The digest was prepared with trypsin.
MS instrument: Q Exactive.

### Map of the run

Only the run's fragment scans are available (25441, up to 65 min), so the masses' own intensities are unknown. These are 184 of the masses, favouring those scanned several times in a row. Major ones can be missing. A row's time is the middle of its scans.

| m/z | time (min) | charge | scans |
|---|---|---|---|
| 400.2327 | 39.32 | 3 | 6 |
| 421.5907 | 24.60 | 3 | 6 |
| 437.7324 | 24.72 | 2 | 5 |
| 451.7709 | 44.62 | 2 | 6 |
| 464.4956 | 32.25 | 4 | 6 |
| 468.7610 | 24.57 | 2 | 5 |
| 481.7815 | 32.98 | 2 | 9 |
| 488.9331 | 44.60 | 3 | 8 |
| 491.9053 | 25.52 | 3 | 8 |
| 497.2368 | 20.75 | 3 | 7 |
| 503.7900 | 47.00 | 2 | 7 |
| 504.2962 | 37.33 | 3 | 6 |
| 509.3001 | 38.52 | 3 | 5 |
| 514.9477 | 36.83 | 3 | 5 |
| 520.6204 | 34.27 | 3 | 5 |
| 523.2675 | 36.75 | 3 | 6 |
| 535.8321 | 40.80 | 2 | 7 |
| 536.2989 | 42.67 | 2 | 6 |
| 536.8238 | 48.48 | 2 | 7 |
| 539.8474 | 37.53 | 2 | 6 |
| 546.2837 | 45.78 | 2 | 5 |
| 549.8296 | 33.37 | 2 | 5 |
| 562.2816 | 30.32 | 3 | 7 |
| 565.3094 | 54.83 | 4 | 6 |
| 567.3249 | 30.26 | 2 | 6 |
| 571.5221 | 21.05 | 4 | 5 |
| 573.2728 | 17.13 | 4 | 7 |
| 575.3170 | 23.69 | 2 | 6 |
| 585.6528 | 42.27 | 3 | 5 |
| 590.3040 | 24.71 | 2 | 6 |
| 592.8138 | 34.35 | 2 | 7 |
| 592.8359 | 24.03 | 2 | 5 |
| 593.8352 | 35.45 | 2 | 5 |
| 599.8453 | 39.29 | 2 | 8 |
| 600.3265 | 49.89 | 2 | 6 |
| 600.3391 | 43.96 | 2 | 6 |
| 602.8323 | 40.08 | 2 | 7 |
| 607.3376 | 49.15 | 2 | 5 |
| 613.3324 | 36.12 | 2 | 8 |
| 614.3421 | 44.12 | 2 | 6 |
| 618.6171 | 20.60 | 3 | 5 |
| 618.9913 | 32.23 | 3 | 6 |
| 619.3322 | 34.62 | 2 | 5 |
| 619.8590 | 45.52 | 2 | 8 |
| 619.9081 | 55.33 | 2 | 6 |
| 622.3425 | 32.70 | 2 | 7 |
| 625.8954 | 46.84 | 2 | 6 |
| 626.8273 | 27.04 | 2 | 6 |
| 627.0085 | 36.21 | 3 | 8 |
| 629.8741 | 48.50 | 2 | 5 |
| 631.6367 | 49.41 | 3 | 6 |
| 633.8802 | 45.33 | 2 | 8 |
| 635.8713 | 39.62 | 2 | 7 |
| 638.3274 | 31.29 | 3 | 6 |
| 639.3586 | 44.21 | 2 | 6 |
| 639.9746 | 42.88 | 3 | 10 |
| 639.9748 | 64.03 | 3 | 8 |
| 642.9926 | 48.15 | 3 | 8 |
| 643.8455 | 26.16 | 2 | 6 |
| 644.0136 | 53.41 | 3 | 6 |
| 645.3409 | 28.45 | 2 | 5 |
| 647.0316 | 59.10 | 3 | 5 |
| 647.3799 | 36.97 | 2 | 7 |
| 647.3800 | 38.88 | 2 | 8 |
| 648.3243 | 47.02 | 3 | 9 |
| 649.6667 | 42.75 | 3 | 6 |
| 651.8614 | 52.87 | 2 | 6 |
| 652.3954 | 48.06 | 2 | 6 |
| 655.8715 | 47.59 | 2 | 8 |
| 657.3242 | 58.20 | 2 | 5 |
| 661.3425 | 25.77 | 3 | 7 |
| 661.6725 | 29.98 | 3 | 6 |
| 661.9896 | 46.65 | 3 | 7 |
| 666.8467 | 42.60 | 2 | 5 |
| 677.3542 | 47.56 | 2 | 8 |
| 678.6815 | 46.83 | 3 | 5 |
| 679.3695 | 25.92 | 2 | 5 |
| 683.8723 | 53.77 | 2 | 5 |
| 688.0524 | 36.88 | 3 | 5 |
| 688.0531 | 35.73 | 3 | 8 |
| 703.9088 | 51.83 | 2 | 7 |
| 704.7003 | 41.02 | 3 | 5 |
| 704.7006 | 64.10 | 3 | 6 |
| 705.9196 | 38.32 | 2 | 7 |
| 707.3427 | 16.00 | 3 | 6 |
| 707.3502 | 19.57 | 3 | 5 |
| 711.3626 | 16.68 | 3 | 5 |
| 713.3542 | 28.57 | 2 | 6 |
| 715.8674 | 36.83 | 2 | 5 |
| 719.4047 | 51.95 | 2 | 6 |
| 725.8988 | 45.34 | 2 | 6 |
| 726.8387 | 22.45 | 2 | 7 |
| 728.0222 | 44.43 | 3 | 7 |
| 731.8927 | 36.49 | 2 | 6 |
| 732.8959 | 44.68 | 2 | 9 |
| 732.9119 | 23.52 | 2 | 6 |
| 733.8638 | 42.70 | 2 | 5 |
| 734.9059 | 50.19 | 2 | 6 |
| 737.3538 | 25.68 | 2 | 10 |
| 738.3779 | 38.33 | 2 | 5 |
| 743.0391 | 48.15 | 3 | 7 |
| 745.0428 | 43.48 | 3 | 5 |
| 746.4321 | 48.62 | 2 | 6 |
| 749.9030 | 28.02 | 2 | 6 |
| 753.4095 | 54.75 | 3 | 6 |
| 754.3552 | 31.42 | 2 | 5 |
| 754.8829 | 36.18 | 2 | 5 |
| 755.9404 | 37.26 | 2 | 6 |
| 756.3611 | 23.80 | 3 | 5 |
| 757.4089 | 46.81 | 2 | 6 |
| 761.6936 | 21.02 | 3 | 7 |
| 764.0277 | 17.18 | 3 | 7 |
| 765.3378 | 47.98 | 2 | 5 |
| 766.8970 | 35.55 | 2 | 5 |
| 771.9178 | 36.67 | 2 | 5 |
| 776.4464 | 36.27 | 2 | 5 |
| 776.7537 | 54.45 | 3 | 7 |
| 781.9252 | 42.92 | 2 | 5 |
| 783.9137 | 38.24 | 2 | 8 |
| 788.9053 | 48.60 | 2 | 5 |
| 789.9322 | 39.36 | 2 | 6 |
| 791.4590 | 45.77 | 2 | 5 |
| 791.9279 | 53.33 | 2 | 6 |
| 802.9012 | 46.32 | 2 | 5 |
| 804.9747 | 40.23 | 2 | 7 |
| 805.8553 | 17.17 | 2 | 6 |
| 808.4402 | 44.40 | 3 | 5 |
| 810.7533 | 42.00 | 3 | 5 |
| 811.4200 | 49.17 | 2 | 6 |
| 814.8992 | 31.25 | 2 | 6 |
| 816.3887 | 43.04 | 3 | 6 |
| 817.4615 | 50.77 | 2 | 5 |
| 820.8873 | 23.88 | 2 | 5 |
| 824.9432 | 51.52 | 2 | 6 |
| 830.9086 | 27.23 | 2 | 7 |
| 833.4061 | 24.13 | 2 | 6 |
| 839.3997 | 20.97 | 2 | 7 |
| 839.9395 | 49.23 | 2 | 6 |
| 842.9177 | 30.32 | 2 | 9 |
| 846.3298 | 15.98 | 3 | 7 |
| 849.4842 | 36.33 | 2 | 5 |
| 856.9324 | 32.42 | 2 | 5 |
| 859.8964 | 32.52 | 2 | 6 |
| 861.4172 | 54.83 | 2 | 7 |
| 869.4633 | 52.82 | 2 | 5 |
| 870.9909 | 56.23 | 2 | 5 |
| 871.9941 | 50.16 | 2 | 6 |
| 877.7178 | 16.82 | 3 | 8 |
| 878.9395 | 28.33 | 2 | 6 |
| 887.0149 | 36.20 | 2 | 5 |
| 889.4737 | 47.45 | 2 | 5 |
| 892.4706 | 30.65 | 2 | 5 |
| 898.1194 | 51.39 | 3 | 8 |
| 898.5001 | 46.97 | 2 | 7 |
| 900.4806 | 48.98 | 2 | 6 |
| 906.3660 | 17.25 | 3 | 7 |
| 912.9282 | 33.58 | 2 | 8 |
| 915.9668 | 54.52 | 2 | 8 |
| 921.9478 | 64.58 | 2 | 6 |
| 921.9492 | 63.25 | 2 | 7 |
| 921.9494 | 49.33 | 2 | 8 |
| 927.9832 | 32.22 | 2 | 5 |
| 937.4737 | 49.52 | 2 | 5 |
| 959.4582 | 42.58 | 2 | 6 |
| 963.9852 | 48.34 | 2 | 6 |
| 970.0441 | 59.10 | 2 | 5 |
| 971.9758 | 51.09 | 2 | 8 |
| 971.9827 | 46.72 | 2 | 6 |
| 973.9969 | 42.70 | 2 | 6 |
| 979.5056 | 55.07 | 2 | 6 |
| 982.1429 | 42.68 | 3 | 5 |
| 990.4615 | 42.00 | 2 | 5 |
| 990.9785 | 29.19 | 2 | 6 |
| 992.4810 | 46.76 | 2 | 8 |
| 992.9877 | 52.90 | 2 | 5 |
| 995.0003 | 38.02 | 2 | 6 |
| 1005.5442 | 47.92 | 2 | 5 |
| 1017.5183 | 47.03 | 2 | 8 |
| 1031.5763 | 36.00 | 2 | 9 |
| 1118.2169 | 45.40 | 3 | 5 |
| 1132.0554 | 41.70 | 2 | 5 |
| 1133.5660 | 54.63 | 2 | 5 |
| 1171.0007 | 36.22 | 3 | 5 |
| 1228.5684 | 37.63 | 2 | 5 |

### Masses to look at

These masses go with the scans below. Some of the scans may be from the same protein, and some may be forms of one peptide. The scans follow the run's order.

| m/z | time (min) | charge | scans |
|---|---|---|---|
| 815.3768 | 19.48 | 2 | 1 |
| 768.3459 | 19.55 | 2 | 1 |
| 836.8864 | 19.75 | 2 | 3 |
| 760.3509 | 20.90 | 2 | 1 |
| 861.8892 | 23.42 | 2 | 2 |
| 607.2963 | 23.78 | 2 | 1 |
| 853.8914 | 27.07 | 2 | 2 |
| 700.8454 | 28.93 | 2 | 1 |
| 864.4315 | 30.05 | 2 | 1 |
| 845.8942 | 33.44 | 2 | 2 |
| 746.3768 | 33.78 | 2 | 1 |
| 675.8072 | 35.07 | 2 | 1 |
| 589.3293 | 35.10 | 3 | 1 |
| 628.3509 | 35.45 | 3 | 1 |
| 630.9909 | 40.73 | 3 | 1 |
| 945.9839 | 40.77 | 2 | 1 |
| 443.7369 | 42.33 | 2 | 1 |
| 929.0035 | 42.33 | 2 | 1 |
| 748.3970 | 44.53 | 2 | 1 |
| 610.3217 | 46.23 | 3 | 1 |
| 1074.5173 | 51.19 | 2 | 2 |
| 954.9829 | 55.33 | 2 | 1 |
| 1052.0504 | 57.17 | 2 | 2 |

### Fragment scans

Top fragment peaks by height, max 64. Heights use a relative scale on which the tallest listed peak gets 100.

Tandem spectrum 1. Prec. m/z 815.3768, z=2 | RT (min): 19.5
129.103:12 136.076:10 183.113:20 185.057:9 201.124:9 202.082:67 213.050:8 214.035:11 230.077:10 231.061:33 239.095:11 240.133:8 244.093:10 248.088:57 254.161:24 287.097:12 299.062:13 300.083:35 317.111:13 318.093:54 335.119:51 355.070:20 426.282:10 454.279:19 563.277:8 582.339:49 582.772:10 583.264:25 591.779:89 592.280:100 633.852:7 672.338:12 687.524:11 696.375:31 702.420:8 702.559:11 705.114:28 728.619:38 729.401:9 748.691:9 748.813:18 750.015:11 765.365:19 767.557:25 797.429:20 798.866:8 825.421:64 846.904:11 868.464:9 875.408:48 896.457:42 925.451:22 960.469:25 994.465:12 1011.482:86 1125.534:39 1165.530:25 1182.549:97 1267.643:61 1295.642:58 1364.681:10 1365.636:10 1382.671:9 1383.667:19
First choice: RPSIQNEADNGLSND (confidence 99%)
Annotated peaks: SI-H2O internal 183.113, SI internal 201.124, SN internal 202.082, y2-H2O+ 230.077, y2-NH3+ 231.061, NE internal 244.093, y2+ 248.088, b2+ 254.161, DNG internal 287.097, y3-H2O+ 317.111, y3-NH3+ 318.093, y3+ 335.119, a4+ 426.282, b4+ 454.279, b10++ 563.277, b5+ 582.339, b11-H2O++ 582.772, b11-NH3++ 583.264, b11++ 591.779, b11++ isotope 592.280, b6+ 696.375, a7+ 797.429, b7+ 825.421, a8+ 868.464, b8+ 896.457, b9-NH3+ 994.465, b9+ 1011.482, b10+ 1125.534, b11-NH3+ 1165.530, b11+ 1182.549, a12+ 1267.643, b12+ 1295.642, b13-H2O+ 1364.681, b13-NH3+ 1365.636, b13+ 1382.671

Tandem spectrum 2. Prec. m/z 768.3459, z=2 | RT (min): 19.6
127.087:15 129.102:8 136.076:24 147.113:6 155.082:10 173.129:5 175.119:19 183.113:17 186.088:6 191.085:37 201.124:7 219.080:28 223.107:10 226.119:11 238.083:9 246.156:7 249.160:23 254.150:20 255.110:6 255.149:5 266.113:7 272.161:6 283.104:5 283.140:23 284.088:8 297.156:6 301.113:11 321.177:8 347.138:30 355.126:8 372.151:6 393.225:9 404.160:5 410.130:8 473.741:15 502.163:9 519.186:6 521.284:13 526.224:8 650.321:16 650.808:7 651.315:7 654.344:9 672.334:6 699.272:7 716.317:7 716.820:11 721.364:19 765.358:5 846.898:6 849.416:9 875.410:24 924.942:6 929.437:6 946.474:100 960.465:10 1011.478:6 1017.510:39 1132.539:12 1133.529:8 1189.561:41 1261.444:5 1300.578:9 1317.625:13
First choice: M(ox)AQGDAPQAEQFAR (confidence 99%)
Annotated peaks: b2-CH4SO+ 155.082, y1+ 175.119, QG internal 186.088, a2+ 191.085, b2+ 219.080, PQ internal 226.119, y2+ 246.156, b3-CH4SO+ 283.140, APQ internal 297.156, QGD internal 301.113, b3+ 347.138, AQGD internal 372.151, y3+ 393.225, b4+ 404.160, y8++ 473.741, b5-NH3+ 502.163, b5+ 519.186, y4+ 521.284, b6-CH4SO+ 526.224, y5+ 650.321, y6+ 721.364, y7+ 849.416, y8+ 946.474, y9+ 1017.510, y10+ 1132.539, y11+ 1189.561, y12+ 1317.625

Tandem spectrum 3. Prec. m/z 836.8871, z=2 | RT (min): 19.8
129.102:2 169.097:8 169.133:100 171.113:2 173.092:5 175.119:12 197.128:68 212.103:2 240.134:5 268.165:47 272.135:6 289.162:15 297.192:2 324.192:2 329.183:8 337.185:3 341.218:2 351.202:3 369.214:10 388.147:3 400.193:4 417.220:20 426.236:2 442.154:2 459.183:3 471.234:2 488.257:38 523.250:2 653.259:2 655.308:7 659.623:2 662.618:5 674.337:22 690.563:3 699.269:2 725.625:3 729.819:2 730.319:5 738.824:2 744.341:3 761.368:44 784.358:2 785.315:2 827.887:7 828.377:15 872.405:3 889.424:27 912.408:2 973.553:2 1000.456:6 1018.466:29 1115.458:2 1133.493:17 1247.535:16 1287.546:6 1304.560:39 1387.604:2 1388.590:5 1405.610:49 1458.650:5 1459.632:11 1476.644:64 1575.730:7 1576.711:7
First choice: PVATGNDEQSWAQNR (confidence 99%)
Annotated peaks: a2+ 169.133, VA internal 171.113, AT internal 173.092, y1+ 175.119, b2+ 197.128, b3+ 268.165, y2-NH3+ 272.135, y2+ 289.162, VATG internal 329.183, a4+ 341.218, b4-H2O+ 351.202, b4+ 369.214, TGND internal 388.147, y3-NH3+ 400.193, y3+ 417.220, b5+ 426.236, y4-NH3+ 471.234, y4+ 488.257, b6-NH3+ 523.250, b7+ 655.308, y5+ 674.337, y13-H2O++ 729.819, y13-NH3++ 730.319, y13++ 738.824, y6-NH3+ 744.341, y6+ 761.368, parent-H2O++ 827.887, parent-NH3++ 828.377, y7-NH3+ 872.405, y7+ 889.424, b9+ 912.408, y8-H2O+ 1000.456, y8+ 1018.466, y9+ 1133.493, y10+ 1247.535, y11-NH3+ 1287.546, y11+ 1304.560, y12-H2O+ 1387.604, y12-NH3+ 1388.590, y12+ 1405.610, y13-H2O+ 1458.650, y13-NH3+ 1459.632, y13+ 1476.644, y14+ 1575.730

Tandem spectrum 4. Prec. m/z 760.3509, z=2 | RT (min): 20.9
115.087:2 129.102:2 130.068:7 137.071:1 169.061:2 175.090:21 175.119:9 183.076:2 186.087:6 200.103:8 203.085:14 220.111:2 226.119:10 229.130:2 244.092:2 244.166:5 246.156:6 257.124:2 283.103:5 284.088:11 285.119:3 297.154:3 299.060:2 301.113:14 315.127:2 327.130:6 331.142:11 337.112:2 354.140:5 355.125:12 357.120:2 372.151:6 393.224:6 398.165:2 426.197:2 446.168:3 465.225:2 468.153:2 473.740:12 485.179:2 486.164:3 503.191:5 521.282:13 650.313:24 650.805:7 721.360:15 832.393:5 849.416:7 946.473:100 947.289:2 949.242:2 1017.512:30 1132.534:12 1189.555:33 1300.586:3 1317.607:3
Compared with scan 2, the neutral mass is about 15.99 Da lighter. The peaks in common include scan 2's y6+, y7+, y8+, y8++, y9+, y10+, y11+ and y12+. Shifted by that mass: scan 2's b2+ to 203.085, b3+ to 331.142, b5+ to 503.191.
First choice: MAQGDAPQAEQFAR (confidence 99%)
Annotated peaks: a2+ 175.090, y1+ 175.119, QG internal 186.087, AQ internal 200.103, b2+ 203.085, PQ internal 226.119, y2-NH3+ 229.130, GDA internal 244.092, y2+ 246.156, AQG internal 257.124, APQ internal 297.154, QGD internal 301.113, b3+ 331.142, AQGD internal 372.151, y3+ 393.224, PQAE internal 426.197, y8-NH3++ 465.225, y8++ 473.740, b5-H2O+ 485.179, b5-NH3+ 486.164, b5+ 503.191, y4+ 521.282, y6+ 721.360, y7-NH3+ 832.393, y7+ 849.416, y8+ 946.473, y9+ 1017.512, y10+ 1132.534, y11+ 1189.555, y12-NH3+ 1300.586, y12+ 1317.607

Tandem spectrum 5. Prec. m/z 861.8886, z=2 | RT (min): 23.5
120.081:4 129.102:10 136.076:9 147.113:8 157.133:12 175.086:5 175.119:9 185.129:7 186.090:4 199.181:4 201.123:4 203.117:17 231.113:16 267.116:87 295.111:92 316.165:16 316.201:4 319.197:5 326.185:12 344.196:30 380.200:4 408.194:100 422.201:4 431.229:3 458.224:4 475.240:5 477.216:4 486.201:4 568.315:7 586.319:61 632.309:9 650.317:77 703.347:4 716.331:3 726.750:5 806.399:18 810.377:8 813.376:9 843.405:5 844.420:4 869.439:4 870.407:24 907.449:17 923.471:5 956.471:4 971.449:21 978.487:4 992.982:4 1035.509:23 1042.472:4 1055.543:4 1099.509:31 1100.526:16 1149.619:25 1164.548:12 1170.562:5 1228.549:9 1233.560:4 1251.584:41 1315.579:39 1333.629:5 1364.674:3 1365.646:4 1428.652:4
First choice: M(ox)FISEGATGYPSM(ox)TAK (confidence 99%)
Annotated peaks: imm F 120.081, y1-H2O+ 129.102, imm Y 136.076, y1+ 147.113, y2-NH3+ 201.123, b2-CH4SO+ 231.113, a2+ 267.116, b2+ 295.111, y3+ 319.197, b3-CH4SO+ 344.196, a3+ 380.200, b3+ 408.194, b4-CH4SO+ 431.229, b4-H2O+ 477.216, y6-CH4SO+ 586.319, y6-H2O+ 632.309, y6+ 650.317, y8-CH4SO+ 806.399, y7+ 813.376, y8+ 870.407, y9-CH4SO+ 907.449, y9+ 971.449, y10-CH4SO+ 978.487, y11-CH4SO+ 1035.509, y11+ 1099.509, y12-CH4SO+ 1164.548, y12+ 1228.549, y13-CH4SO+ 1251.584, y13+ 1315.579, y14-CH4SO+ 1364.674

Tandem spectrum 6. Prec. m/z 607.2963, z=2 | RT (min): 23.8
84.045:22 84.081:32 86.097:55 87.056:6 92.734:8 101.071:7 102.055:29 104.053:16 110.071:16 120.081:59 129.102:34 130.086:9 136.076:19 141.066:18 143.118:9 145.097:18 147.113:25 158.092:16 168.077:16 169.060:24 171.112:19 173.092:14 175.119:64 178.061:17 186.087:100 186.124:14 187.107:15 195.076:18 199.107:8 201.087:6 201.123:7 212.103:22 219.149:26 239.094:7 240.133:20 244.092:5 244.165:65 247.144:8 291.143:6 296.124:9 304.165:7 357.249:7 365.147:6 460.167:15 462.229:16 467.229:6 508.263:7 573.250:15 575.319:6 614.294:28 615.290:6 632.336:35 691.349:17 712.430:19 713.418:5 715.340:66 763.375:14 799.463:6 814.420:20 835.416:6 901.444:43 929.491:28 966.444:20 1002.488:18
First choice: NPTSVTFYER (confidence 99%)
Annotated peaks: imm E-H2O 84.045, a1+ 87.056, imm E 102.055, imm F 120.081, imm Y 136.076, y1-NH3+ 158.092, y1+ 175.119, b2-NH3+ 195.076, b2+ 212.103, b3-NH3+ 296.124, y2+ 304.165, y3+ 467.229, y4+ 614.294, y5+ 715.340, y6+ 814.420, y7+ 901.444, y8+ 1002.488

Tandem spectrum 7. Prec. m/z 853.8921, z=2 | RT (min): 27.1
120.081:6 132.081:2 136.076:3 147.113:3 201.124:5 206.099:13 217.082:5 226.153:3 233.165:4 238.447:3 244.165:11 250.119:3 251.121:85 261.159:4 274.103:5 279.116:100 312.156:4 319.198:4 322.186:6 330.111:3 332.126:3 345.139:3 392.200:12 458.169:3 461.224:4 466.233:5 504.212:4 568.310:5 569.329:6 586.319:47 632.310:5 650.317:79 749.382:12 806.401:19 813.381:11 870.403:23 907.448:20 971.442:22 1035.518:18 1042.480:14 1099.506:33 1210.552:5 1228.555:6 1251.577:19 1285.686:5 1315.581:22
Compared with scan 5, this peptide measures about 15.99 Da lighter. Recurring here: scan 5's y3+, y6+, y7+, y8+, y9+, y11+, y12+ and y13+. Moved by the same mass: scan 5's b2+ to 279.116, b3+ to 392.200.
First choice: MFISEGATGYPSM(ox)TAK (confidence 99%)
Annotated peaks: imm F 120.081, imm Y 136.076, y1+ 147.113, y2-NH3+ 201.124, SE internal 217.082, FI-CO internal 233.165, a2+ 251.121, FI internal 261.159, SEG internal 274.103, b2+ 279.116, y3+ 319.198, PSM(ox) internal 332.126, SEGA internal 345.139, b3+ 392.200, b4-H2O+ 461.224, y4+ 466.233, PSM(ox)TA internal 504.212, y6-CH4SO+ 586.319, y6-H2O+ 632.310, y6+ 650.317, y7-CH4SO+ 749.382, y8-CH4SO+ 806.401, y7+ 813.381, y8+ 870.403, y9-CH4SO+ 907.448, y9+ 971.442, y10+ 1042.480, y11+ 1099.506, y12+ 1228.555, y13-CH4SO+ 1251.577, y13+ 1315.581

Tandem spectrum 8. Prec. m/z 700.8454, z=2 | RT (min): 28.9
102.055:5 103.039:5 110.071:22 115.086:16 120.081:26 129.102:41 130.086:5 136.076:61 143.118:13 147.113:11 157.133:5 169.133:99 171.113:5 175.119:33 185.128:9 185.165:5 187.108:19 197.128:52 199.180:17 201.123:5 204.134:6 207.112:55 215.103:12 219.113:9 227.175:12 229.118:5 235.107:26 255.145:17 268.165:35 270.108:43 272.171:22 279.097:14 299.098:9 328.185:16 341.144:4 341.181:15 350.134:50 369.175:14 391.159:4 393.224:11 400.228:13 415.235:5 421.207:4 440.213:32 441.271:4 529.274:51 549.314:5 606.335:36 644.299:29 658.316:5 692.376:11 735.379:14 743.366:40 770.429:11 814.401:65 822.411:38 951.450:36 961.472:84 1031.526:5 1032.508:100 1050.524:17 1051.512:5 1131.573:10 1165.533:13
First choice: GDPVAFAVDEQPR (confidence 99%)
Annotated peaks: imm E 102.055, imm F 120.081, y1+ 175.119, y2-NH3+ 255.145, PVA internal 268.165, b3+ 270.108, y2+ 272.171, a4+ 341.181, b4+ 369.175, y3+ 400.228, PVAF internal 415.235, b5+ 440.213, y4+ 529.274, y5+ 644.299, b7+ 658.316, y6+ 743.366, y7+ 814.401, y8+ 961.472, y9+ 1032.508, y10+ 1131.573

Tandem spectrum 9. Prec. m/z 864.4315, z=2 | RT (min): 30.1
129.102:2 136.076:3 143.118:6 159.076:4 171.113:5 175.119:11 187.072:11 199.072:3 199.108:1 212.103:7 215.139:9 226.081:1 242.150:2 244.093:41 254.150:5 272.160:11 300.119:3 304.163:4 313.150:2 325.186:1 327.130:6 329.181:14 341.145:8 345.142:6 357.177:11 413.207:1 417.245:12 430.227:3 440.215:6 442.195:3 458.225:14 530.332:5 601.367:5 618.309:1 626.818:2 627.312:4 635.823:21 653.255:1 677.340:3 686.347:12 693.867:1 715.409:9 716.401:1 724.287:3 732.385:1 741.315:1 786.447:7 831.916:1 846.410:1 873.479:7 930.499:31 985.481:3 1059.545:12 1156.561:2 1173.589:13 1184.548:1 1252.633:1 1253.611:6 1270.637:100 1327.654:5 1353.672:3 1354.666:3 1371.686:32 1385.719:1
First choice: AGDLTTDAIVPNDAQAR (confidence 75%) or anything else (confidence 25%)
Annotated peaks: DA-CO internal 159.076, y1+ 175.119, DA internal 187.072, PN internal 212.103, LT internal 215.139, b3-H2O+ 226.081, b3+ 244.093, PND internal 327.130, a4+ 329.181, b4+ 357.177, a5+ 430.227, b5-H2O+ 440.215, b5+ 458.225, y12-H2O++ 626.818, y12-NH3++ 627.312, y12++ 635.823, y13-H2O++ 677.340, y13++ 686.347, y12-H2O+ 1252.633, y12-NH3+ 1253.611, y12+ 1270.637, y13-H2O+ 1353.672, y13-H2O+ isotope 1354.666, y13+ 1371.686

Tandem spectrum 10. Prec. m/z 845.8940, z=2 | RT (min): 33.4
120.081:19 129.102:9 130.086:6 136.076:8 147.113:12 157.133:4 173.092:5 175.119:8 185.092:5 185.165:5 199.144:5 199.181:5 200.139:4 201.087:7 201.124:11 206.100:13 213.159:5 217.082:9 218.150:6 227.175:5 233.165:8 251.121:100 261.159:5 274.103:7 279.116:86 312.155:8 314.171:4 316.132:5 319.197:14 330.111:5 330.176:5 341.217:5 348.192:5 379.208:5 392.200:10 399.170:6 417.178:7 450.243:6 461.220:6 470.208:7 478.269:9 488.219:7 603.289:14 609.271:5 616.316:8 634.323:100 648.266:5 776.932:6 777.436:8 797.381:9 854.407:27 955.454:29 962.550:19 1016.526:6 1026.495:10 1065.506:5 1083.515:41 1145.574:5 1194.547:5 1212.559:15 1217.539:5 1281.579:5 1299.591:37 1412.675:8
Against scan 7, the neutral mass is about 16.00 Da lighter. Recurring here: scan 7's b2+, b3+, y1+ and y3+. Moved by the same mass: that scan's y4+ to 450.243, y6+ to 634.323, y7+ to 797.381, y8+ to 854.407, y9+ to 955.454.
First choice: MFISEGATGYPSMTAK (confidence 99%)
Annotated peaks: imm F 120.081, y1-H2O+ 129.102, y1-NH3+ 130.086, imm Y 136.076, y1+ 147.113, AT internal 173.092, PS internal 185.092, y2-H2O+ 200.139, y2-NH3+ 201.124, SE internal 217.082, y2+ 218.150, FI-CO internal 233.165, a2+ 251.121, FI internal 261.159, SEG internal 274.103, b2+ 279.116, PSM internal 316.132, y3+ 319.197, FIS internal 348.192, b3+ 392.200, PSMT internal 417.178, y4+ 450.243, b4-H2O+ 461.220, PSMTA internal 488.219, y6-H2O+ 616.316, y6+ 634.323, y7+ 797.381, y8+ 854.407, y9+ 955.454, y10+ 1026.495, y11-H2O+ 1065.506, y11+ 1083.515, y12-H2O+ 1194.547, y12+ 1212.559, y13-H2O+ 1281.579, y13+ 1299.591, y14+ 1412.675

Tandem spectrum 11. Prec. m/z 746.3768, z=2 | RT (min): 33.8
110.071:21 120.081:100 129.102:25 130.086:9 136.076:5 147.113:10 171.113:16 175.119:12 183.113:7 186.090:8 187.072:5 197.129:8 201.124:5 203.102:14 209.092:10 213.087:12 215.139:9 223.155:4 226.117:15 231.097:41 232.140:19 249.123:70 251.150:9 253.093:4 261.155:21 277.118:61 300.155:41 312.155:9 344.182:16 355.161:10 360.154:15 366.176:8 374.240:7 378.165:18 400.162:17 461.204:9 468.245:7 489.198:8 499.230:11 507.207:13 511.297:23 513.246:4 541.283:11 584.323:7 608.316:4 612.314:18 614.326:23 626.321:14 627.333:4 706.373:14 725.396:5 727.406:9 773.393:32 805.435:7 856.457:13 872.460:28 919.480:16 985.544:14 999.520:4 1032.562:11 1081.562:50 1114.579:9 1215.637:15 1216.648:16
First choice: FETEIVFDHINK (confidence 99%)
Annotated peaks: imm H 110.071, imm F 120.081, y1-H2O+ 129.102, y1-NH3+ 130.086, y1+ 147.113, ET-CO internal 203.102, ET-H2O internal 213.087, HI-CO internal 223.155, ET internal 231.097, a2+ 249.123, HI internal 251.150, DH internal 253.093, y2+ 261.155, b2+ 277.118, TEI internal 344.182, b3-H2O+ 360.154, DHI internal 366.176, y3+ 374.240, b3+ 378.165, FDH internal 400.162, b4-H2O+ 489.198, VFDH internal 499.230, b4+ 507.207, y4+ 511.297, FDHI internal 513.246, y10++ 608.316, y5+ 626.321, y6+ 773.393, y7+ 872.460, y8+ 985.544, y9+ 1114.579, y10+ 1215.637, y10+ isotope 1216.648

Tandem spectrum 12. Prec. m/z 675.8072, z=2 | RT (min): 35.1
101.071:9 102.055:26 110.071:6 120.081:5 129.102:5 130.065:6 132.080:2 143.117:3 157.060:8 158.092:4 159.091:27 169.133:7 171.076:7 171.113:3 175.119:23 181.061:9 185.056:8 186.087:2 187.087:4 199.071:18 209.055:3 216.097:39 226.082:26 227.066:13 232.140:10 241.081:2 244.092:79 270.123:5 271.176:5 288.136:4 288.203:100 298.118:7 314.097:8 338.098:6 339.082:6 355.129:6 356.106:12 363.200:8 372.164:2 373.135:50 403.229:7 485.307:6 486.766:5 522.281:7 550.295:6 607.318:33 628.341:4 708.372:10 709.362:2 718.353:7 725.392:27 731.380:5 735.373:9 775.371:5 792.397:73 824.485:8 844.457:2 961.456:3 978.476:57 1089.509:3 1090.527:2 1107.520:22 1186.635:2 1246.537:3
First choice: NEEWGQGFDLR (confidence 99%)
Annotated peaks: imm Q 101.071, imm E 102.055, imm F 120.081, y1-NH3+ 158.092, imm W 159.091, y1+ 175.119, GQ internal 186.087, a2+ 216.097, b2-H2O+ 226.082, b2-NH3+ 227.066, b2+ 244.092, y2-NH3+ 271.176, y2+ 288.203, b3-NH3+ 356.106, WGQ internal 372.164, b3+ 373.135, y3+ 403.229, y4+ 550.295, y5+ 607.318, y6-NH3+ 718.353, y6+ 735.373, y7-NH3+ 775.371, y7+ 792.397, y8-NH3+ 961.456, y8+ 978.476, y9-H2O+ 1089.509, y9+ 1107.520

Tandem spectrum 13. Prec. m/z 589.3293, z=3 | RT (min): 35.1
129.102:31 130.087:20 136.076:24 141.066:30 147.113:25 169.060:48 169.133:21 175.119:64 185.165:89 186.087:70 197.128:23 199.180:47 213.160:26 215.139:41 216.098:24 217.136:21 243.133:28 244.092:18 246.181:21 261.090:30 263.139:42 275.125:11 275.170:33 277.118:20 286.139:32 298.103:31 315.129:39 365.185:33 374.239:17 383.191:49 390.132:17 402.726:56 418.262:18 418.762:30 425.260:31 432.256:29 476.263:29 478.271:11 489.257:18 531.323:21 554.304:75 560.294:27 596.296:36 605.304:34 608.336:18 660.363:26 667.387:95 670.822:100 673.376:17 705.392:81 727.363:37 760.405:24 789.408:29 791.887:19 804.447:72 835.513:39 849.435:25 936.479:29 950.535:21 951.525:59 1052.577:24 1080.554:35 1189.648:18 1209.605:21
First choice: VINIHHSFLPSFVGAK (confidence 98%)
Annotated peaks: y1-H2O+ 129.102, y1-NH3+ 130.087, y1+ 147.113, a2+ 185.165, b2+ 213.160, y3+ 275.170, y4+ 374.239, y6+ 608.336, y7+ 705.392, y10+ 1052.577

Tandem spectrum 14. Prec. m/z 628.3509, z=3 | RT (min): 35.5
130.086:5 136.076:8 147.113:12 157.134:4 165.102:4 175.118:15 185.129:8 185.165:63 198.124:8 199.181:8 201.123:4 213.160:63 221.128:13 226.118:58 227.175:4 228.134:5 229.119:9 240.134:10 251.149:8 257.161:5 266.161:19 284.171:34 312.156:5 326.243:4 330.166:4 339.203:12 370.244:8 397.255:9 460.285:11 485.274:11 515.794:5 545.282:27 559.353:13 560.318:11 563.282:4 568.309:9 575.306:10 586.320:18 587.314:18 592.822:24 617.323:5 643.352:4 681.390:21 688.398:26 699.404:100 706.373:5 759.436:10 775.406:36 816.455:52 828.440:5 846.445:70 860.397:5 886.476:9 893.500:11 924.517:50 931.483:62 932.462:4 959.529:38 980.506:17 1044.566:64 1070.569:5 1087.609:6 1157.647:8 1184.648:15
First choice: KQIDTLPQIASQYLHK (confidence 99%)
Annotated peaks: y1-NH3+ 130.086, imm Y 136.076, y1+ 147.113, IA-CO internal 157.134, IA internal 185.129, PQ-CO internal 198.124, ID-CO internal 201.123, PQ internal 226.118, ID internal 229.119, b2-NH3+ 240.134, LH internal 251.149, b2+ 257.161, y2-H2O+ 266.161, y2+ 284.171, IDT-H2O internal 312.156, IDT internal 330.166, LPQ internal 339.203, b3+ 370.244, y3+ 397.255, b4+ 485.274, y4+ 560.318, b5-H2O+ 568.309, b5+ 586.320, y10++ 592.822, b6-H2O+ 681.390, b6+ 699.404, y6+ 775.406, y7-H2O+ 828.440, y7+ 846.445, b8+ 924.517, y8+ 959.529, y9-NH3+ 1070.569, y10+ 1184.648

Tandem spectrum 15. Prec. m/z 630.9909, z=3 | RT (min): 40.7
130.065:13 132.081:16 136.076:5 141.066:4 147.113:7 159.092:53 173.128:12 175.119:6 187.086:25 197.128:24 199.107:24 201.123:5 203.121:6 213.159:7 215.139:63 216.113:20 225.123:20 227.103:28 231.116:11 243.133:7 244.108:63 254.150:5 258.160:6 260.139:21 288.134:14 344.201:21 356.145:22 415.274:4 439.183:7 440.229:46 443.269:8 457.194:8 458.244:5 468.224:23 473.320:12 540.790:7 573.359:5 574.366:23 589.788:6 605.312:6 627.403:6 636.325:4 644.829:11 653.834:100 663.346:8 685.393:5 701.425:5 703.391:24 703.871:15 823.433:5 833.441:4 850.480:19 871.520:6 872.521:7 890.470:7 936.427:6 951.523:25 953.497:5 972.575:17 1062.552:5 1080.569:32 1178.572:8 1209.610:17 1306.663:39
First choice: ELGWVPEETFESGLR(me)K (confidence 45%) or ELGWVPEETFE(me)SGLRK (confidence 15%) or anything else (confidence 40%)
Too few site-determining ions to place the modification firmly.
Annotated peaks (top candidate): y1+ 147.113, imm W 159.092, VP internal 197.128, PE-CO internal 199.107, a2+ 215.139, GW-CO internal 216.113, b2-H2O+ 225.123, PE internal 227.103, b2+ 243.133, GW internal 244.108, PEE internal 356.145, GWVP internal 440.229, PEET internal 457.194, b4-H2O+ 468.224, y9++ 540.790, y5+ 574.366, y10++ 605.312, y11-H2O++ 644.829, y11++ 653.834, y6-H2O+ 685.393, y7+ 850.480, y8+ 951.523, y9-H2O+ 1062.552, y9+ 1080.569, y10+ 1209.610, y11+ 1306.663

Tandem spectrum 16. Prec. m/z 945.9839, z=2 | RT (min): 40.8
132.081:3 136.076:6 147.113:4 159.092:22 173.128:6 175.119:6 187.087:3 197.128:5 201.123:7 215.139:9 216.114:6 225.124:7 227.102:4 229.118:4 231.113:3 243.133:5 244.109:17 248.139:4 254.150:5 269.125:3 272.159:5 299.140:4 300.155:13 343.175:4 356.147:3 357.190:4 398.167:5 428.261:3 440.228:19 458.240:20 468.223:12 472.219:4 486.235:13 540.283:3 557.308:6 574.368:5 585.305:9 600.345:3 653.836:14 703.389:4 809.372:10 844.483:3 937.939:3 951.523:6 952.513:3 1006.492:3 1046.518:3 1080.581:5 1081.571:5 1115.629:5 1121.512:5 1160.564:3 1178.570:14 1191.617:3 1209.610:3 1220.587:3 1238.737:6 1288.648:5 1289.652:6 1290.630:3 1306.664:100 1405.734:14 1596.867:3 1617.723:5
First choice: ELGWVPEETFESGLR(me)K (confidence 80%) or anything else (confidence 20%)
Annotated peaks: y1+ 147.113, imm W 159.092, VP internal 197.128, a2+ 215.139, GW-CO internal 216.114, b2-H2O+ 225.124, PE internal 227.102, b2+ 243.133, GW internal 244.109, a3+ 272.159, b3+ 300.155, GWV internal 343.175, PEE internal 356.147, LGW internal 357.190, SGLR(me) internal 428.261, GWVP internal 440.228, a4+ 458.240, b4-H2O+ 468.223, b4+ 486.235, a5+ 557.308, y5+ 574.368, b5+ 585.305, y11++ 653.836, y8+ 951.523, y10+ 1209.610, y11-H2O+ 1288.648, y11-H2O+ isotope 1289.652, y11+ 1306.664, y12+ 1405.734

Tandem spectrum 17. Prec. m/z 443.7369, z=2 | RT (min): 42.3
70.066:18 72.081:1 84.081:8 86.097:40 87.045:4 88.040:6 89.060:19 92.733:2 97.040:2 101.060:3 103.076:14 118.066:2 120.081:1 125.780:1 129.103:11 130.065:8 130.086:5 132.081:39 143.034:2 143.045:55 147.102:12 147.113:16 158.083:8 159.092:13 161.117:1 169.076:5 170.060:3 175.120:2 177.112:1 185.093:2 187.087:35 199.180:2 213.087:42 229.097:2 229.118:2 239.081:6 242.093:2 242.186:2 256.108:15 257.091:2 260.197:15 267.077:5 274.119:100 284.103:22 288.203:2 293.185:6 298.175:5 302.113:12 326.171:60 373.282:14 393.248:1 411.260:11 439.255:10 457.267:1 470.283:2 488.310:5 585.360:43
First choice: DWPDLLK (confidence 98%)
Annotated peaks: imm P 70.066, imm K-NH3 84.081, imm L/I 86.097, a1+ 88.040, y1-H2O+ 129.103, y1-NH3+ 130.086, y1+ 147.113, imm W 159.092, PD-CO internal 185.093, PD internal 213.087, DL internal 229.118, y2-H2O+ 242.186, y2+ 260.197, a2+ 274.119, b2-H2O+ 284.103, y5++ 293.185, b2+ 302.113, PDL internal 326.171, y3+ 373.282, PDLL internal 439.255, y4+ 488.310, y5+ 585.360

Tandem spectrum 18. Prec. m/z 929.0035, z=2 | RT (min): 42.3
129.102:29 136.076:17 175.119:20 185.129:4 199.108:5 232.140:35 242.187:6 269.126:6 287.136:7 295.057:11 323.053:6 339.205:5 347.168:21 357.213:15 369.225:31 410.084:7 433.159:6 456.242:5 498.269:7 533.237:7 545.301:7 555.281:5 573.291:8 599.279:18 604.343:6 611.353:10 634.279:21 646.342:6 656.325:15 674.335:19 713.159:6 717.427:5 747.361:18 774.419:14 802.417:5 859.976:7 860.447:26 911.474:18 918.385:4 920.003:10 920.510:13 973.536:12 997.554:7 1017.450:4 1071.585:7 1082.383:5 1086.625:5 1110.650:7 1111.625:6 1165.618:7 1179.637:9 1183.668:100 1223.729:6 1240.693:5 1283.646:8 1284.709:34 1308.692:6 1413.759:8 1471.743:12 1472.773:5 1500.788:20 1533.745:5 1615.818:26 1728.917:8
First choice: KLDSETPLLLITADDGR (confidence 99%)
Annotated peaks: y1+ 175.119, TP internal 199.108, y2+ 232.140, b2+ 242.187, b3-H2O+ 339.205, y3+ 347.168, b3+ 357.213, DSET internal 433.159, y5+ 533.237, b5-H2O+ 555.281, b5+ 573.291, y6+ 634.279, a6+ 646.342, b6-H2O+ 656.325, b6+ 674.335, y7+ 747.361, y8+ 860.447, parent-H2O++ 920.003, parent-H2O++ isotope 920.510, y9+ 973.536, b9+ 997.554, y10+ 1086.625, b10+ 1110.650, y11+ 1183.668, b11+ 1223.729, y12+ 1284.709, y13+ 1413.759, y14+ 1500.788, y15+ 1615.818, y16+ 1728.917

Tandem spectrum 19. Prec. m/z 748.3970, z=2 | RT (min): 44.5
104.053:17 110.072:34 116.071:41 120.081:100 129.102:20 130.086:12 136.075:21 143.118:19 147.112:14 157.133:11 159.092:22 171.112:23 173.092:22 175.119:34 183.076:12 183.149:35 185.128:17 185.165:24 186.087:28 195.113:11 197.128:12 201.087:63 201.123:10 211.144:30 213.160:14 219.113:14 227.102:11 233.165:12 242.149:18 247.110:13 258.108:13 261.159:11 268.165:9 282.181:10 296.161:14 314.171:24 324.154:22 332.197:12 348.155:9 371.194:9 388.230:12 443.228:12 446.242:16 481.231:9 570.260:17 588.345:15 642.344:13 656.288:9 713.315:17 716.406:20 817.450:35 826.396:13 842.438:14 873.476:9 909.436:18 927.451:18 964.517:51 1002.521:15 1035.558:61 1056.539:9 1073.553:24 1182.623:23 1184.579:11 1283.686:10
First choice: EALFAFTQTVVNR (confidence 99%)
Annotated peaks: imm F 120.081, a2+ 173.092, y1+ 175.119, b2-H2O+ 183.076, b2+ 201.087, b3-H2O+ 296.161, b3+ 314.171, ALF internal 332.197, y3+ 388.230, b4-H2O+ 443.228, y5+ 588.345, y6+ 716.406, y7+ 817.450, y8+ 964.517, y9+ 1035.558, y10+ 1182.623

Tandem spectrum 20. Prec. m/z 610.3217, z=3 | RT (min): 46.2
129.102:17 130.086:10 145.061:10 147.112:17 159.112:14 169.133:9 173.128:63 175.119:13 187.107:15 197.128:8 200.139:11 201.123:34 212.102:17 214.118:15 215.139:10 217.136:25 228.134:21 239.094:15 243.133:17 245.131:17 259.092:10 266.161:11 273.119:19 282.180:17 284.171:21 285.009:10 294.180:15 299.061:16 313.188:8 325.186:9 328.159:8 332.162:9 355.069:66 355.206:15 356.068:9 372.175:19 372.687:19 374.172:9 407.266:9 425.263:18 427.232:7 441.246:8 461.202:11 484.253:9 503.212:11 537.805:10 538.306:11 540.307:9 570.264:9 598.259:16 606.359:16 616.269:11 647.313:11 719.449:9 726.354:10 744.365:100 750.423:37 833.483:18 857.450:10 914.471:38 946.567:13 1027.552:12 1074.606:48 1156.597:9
First choice: VSIMLEELGLPYEAHK (confidence 99%)
Annotated peaks: y1-H2O+ 129.102, y1-NH3+ 130.086, y1+ 147.112, a2+ 159.112, b2+ 187.107, y2-H2O+ 266.161, b3-H2O+ 282.180, y2+ 284.171, SIM internal 332.162, y3+ 355.206, LEE internal 372.175, y6++ 372.687, MLE internal 374.172, PYEA internal 461.202, y4+ 484.253, MLEE internal 503.212, PYEAH internal 598.259, y5+ 647.313, y6-H2O+ 726.354, y6+ 744.365, y7+ 857.450, y8+ 914.471, y9+ 1027.552, y10+ 1156.597

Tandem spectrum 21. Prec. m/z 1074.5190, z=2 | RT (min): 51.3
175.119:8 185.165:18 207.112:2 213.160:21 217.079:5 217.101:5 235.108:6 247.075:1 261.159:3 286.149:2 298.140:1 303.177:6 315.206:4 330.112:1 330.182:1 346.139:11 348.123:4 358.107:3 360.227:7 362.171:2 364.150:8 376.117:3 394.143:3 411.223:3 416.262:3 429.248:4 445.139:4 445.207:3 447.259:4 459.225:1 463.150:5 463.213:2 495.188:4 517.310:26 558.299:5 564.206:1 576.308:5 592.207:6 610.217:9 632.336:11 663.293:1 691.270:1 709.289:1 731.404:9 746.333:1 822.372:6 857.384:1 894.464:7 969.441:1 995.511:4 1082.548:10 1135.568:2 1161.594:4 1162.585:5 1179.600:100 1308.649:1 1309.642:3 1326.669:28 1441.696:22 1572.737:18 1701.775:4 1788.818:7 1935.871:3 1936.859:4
First choice: VIFSEMDFPSTYVDTIQR (confidence 99%)
Annotated peaks: y1+ 175.119, a2+ 185.165, FS-CO internal 207.112, b2+ 213.160, FS internal 235.108, MD internal 247.075, IF internal 261.159, y2-NH3+ 286.149, y2+ 303.177, SEM-H2O internal 330.112, FSE-H2O internal 346.139, SEM internal 348.123, EMD-H2O internal 358.107, b3+ 360.227, FSE internal 364.150, EMD internal 376.117, MDF internal 394.143, y3+ 416.262, b4-H2O+ 429.248, b4+ 447.259, SEMD internal 463.150, FSEM internal 495.188, y4+ 517.310, b5+ 576.308, y5+ 632.336, y6+ 731.404, b7+ 822.372, y7+ 894.464, b8+ 969.441, y8+ 995.511, y9+ 1082.548, y10-H2O+ 1161.594, y10-NH3+ 1162.585, y10+ 1179.600, y11-H2O+ 1308.649, y11-NH3+ 1309.642, y11+ 1326.669, y12+ 1441.696, y13+ 1572.737, y14+ 1701.775, y15+ 1788.818, y16+ 1935.871, y16+ isotope 1936.859

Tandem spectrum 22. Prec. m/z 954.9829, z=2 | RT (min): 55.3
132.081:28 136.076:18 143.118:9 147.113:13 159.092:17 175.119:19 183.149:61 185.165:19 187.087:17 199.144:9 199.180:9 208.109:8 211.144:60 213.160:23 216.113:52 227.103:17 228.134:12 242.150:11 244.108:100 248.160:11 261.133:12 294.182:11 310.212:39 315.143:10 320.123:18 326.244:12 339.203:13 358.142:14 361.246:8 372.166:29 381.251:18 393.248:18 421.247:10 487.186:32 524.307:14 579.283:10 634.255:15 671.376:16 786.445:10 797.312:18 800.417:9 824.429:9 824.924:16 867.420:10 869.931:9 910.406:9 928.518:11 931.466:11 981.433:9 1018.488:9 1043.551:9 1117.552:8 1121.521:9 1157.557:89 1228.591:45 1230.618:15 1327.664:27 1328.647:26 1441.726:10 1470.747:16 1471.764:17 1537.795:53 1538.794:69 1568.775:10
First choice: GWQPIVAPEMEFYLTK (confidence 99%)
Annotated peaks: imm Y 136.076, y1+ 147.113, imm W 159.092, PI-CO internal 183.149, IV-CO internal 185.165, PI internal 211.144, IV internal 213.160, a2+ 216.113, PE internal 227.103, b2+ 244.108, y2+ 248.160, PIV internal 310.212, WQ internal 315.143, QPI internal 339.203, PEM internal 358.142, y3+ 361.246, b3+ 372.166, PIVA internal 381.251, PEME internal 487.186, y4+ 524.307, y9++ 579.283, PEMEF internal 634.255, y5+ 671.376, PEMEFY internal 797.312, y6+ 800.417, y14-H2O++ 824.429, y14-NH3++ 824.924, y7+ 931.466, y9+ 1157.557, y10+ 1228.591, y11+ 1327.664, y13+ 1537.795, y13+ isotope 1538.794

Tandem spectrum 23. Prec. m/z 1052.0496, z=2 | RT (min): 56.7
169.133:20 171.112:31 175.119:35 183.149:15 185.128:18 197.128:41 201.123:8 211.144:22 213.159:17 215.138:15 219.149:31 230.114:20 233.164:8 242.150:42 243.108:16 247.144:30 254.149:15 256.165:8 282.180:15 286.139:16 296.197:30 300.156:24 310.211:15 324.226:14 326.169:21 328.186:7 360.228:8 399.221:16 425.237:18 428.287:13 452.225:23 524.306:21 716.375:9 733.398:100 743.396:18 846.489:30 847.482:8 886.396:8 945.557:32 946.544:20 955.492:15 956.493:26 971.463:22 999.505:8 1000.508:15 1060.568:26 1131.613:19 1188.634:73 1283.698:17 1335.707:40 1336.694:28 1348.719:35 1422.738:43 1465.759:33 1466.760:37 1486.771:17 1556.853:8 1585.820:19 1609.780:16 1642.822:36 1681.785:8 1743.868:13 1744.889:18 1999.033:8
First choice: FVLTGYSFGADVLPAIYNR (confidence 99%)
Annotated peaks: y1+ 175.119, a2+ 219.149, b2+ 247.144, LPA internal 282.180, ADV internal 286.139, VLP internal 310.211, DVL internal 328.186, b3+ 360.228, ADVL internal 399.221, DVLP internal 425.237, y3+ 452.225, y6-NH3+ 716.375, y6+ 733.398, y7+ 846.489, y8+ 945.557, y9+ 1060.568, y10+ 1131.613, y11+ 1188.634, y12+ 1335.707, y13+ 1422.738, y15+ 1642.822, y16+ 1743.868

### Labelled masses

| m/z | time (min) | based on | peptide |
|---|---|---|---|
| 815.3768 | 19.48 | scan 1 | RPSIQNEADNGLSND |
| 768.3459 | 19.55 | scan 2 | M(ox)AQGDAPQAEQFAR |
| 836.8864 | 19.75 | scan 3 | PVATGNDEQSWAQNR |
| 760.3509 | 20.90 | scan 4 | MAQGDAPQAEQFAR |
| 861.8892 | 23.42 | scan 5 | M(ox)FISEGATGYPSM(ox)TAK |
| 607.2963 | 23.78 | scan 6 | NPTSVTFYER |
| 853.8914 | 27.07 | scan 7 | MFISEGATGYPSM(ox)TAK |
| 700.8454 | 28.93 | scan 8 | GDPVAFAVDEQPR |
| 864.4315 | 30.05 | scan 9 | AGDLTTDAIVPNDAQAR (uncertain) |
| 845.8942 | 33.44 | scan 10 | MFISEGATGYPSMTAK |
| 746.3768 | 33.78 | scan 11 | FETEIVFDHINK |
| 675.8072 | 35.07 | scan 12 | NEEWGQGFDLR |
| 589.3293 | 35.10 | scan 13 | VINIHHSFLPSFVGAK |
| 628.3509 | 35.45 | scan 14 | KQIDTLPQIASQYLHK |
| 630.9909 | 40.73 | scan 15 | ELGWVPEETFESGLR(me)K (only a guess) |
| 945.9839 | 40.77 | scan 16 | ELGWVPEETFESGLR(me)K (uncertain) |
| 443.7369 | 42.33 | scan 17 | DWPDLLK |
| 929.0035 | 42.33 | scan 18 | KLDSETPLLLITADDGR |
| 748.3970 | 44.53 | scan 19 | EALFAFTQTVVNR |
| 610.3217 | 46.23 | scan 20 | VSIMLEELGLPYEAHK |
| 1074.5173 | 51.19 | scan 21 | VIFSEMDFPSTYVDTIQR |
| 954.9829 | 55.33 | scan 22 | GWQPIVAPEMEFYLTK |
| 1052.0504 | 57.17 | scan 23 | FVLTGYSFGADVLPAIYNR |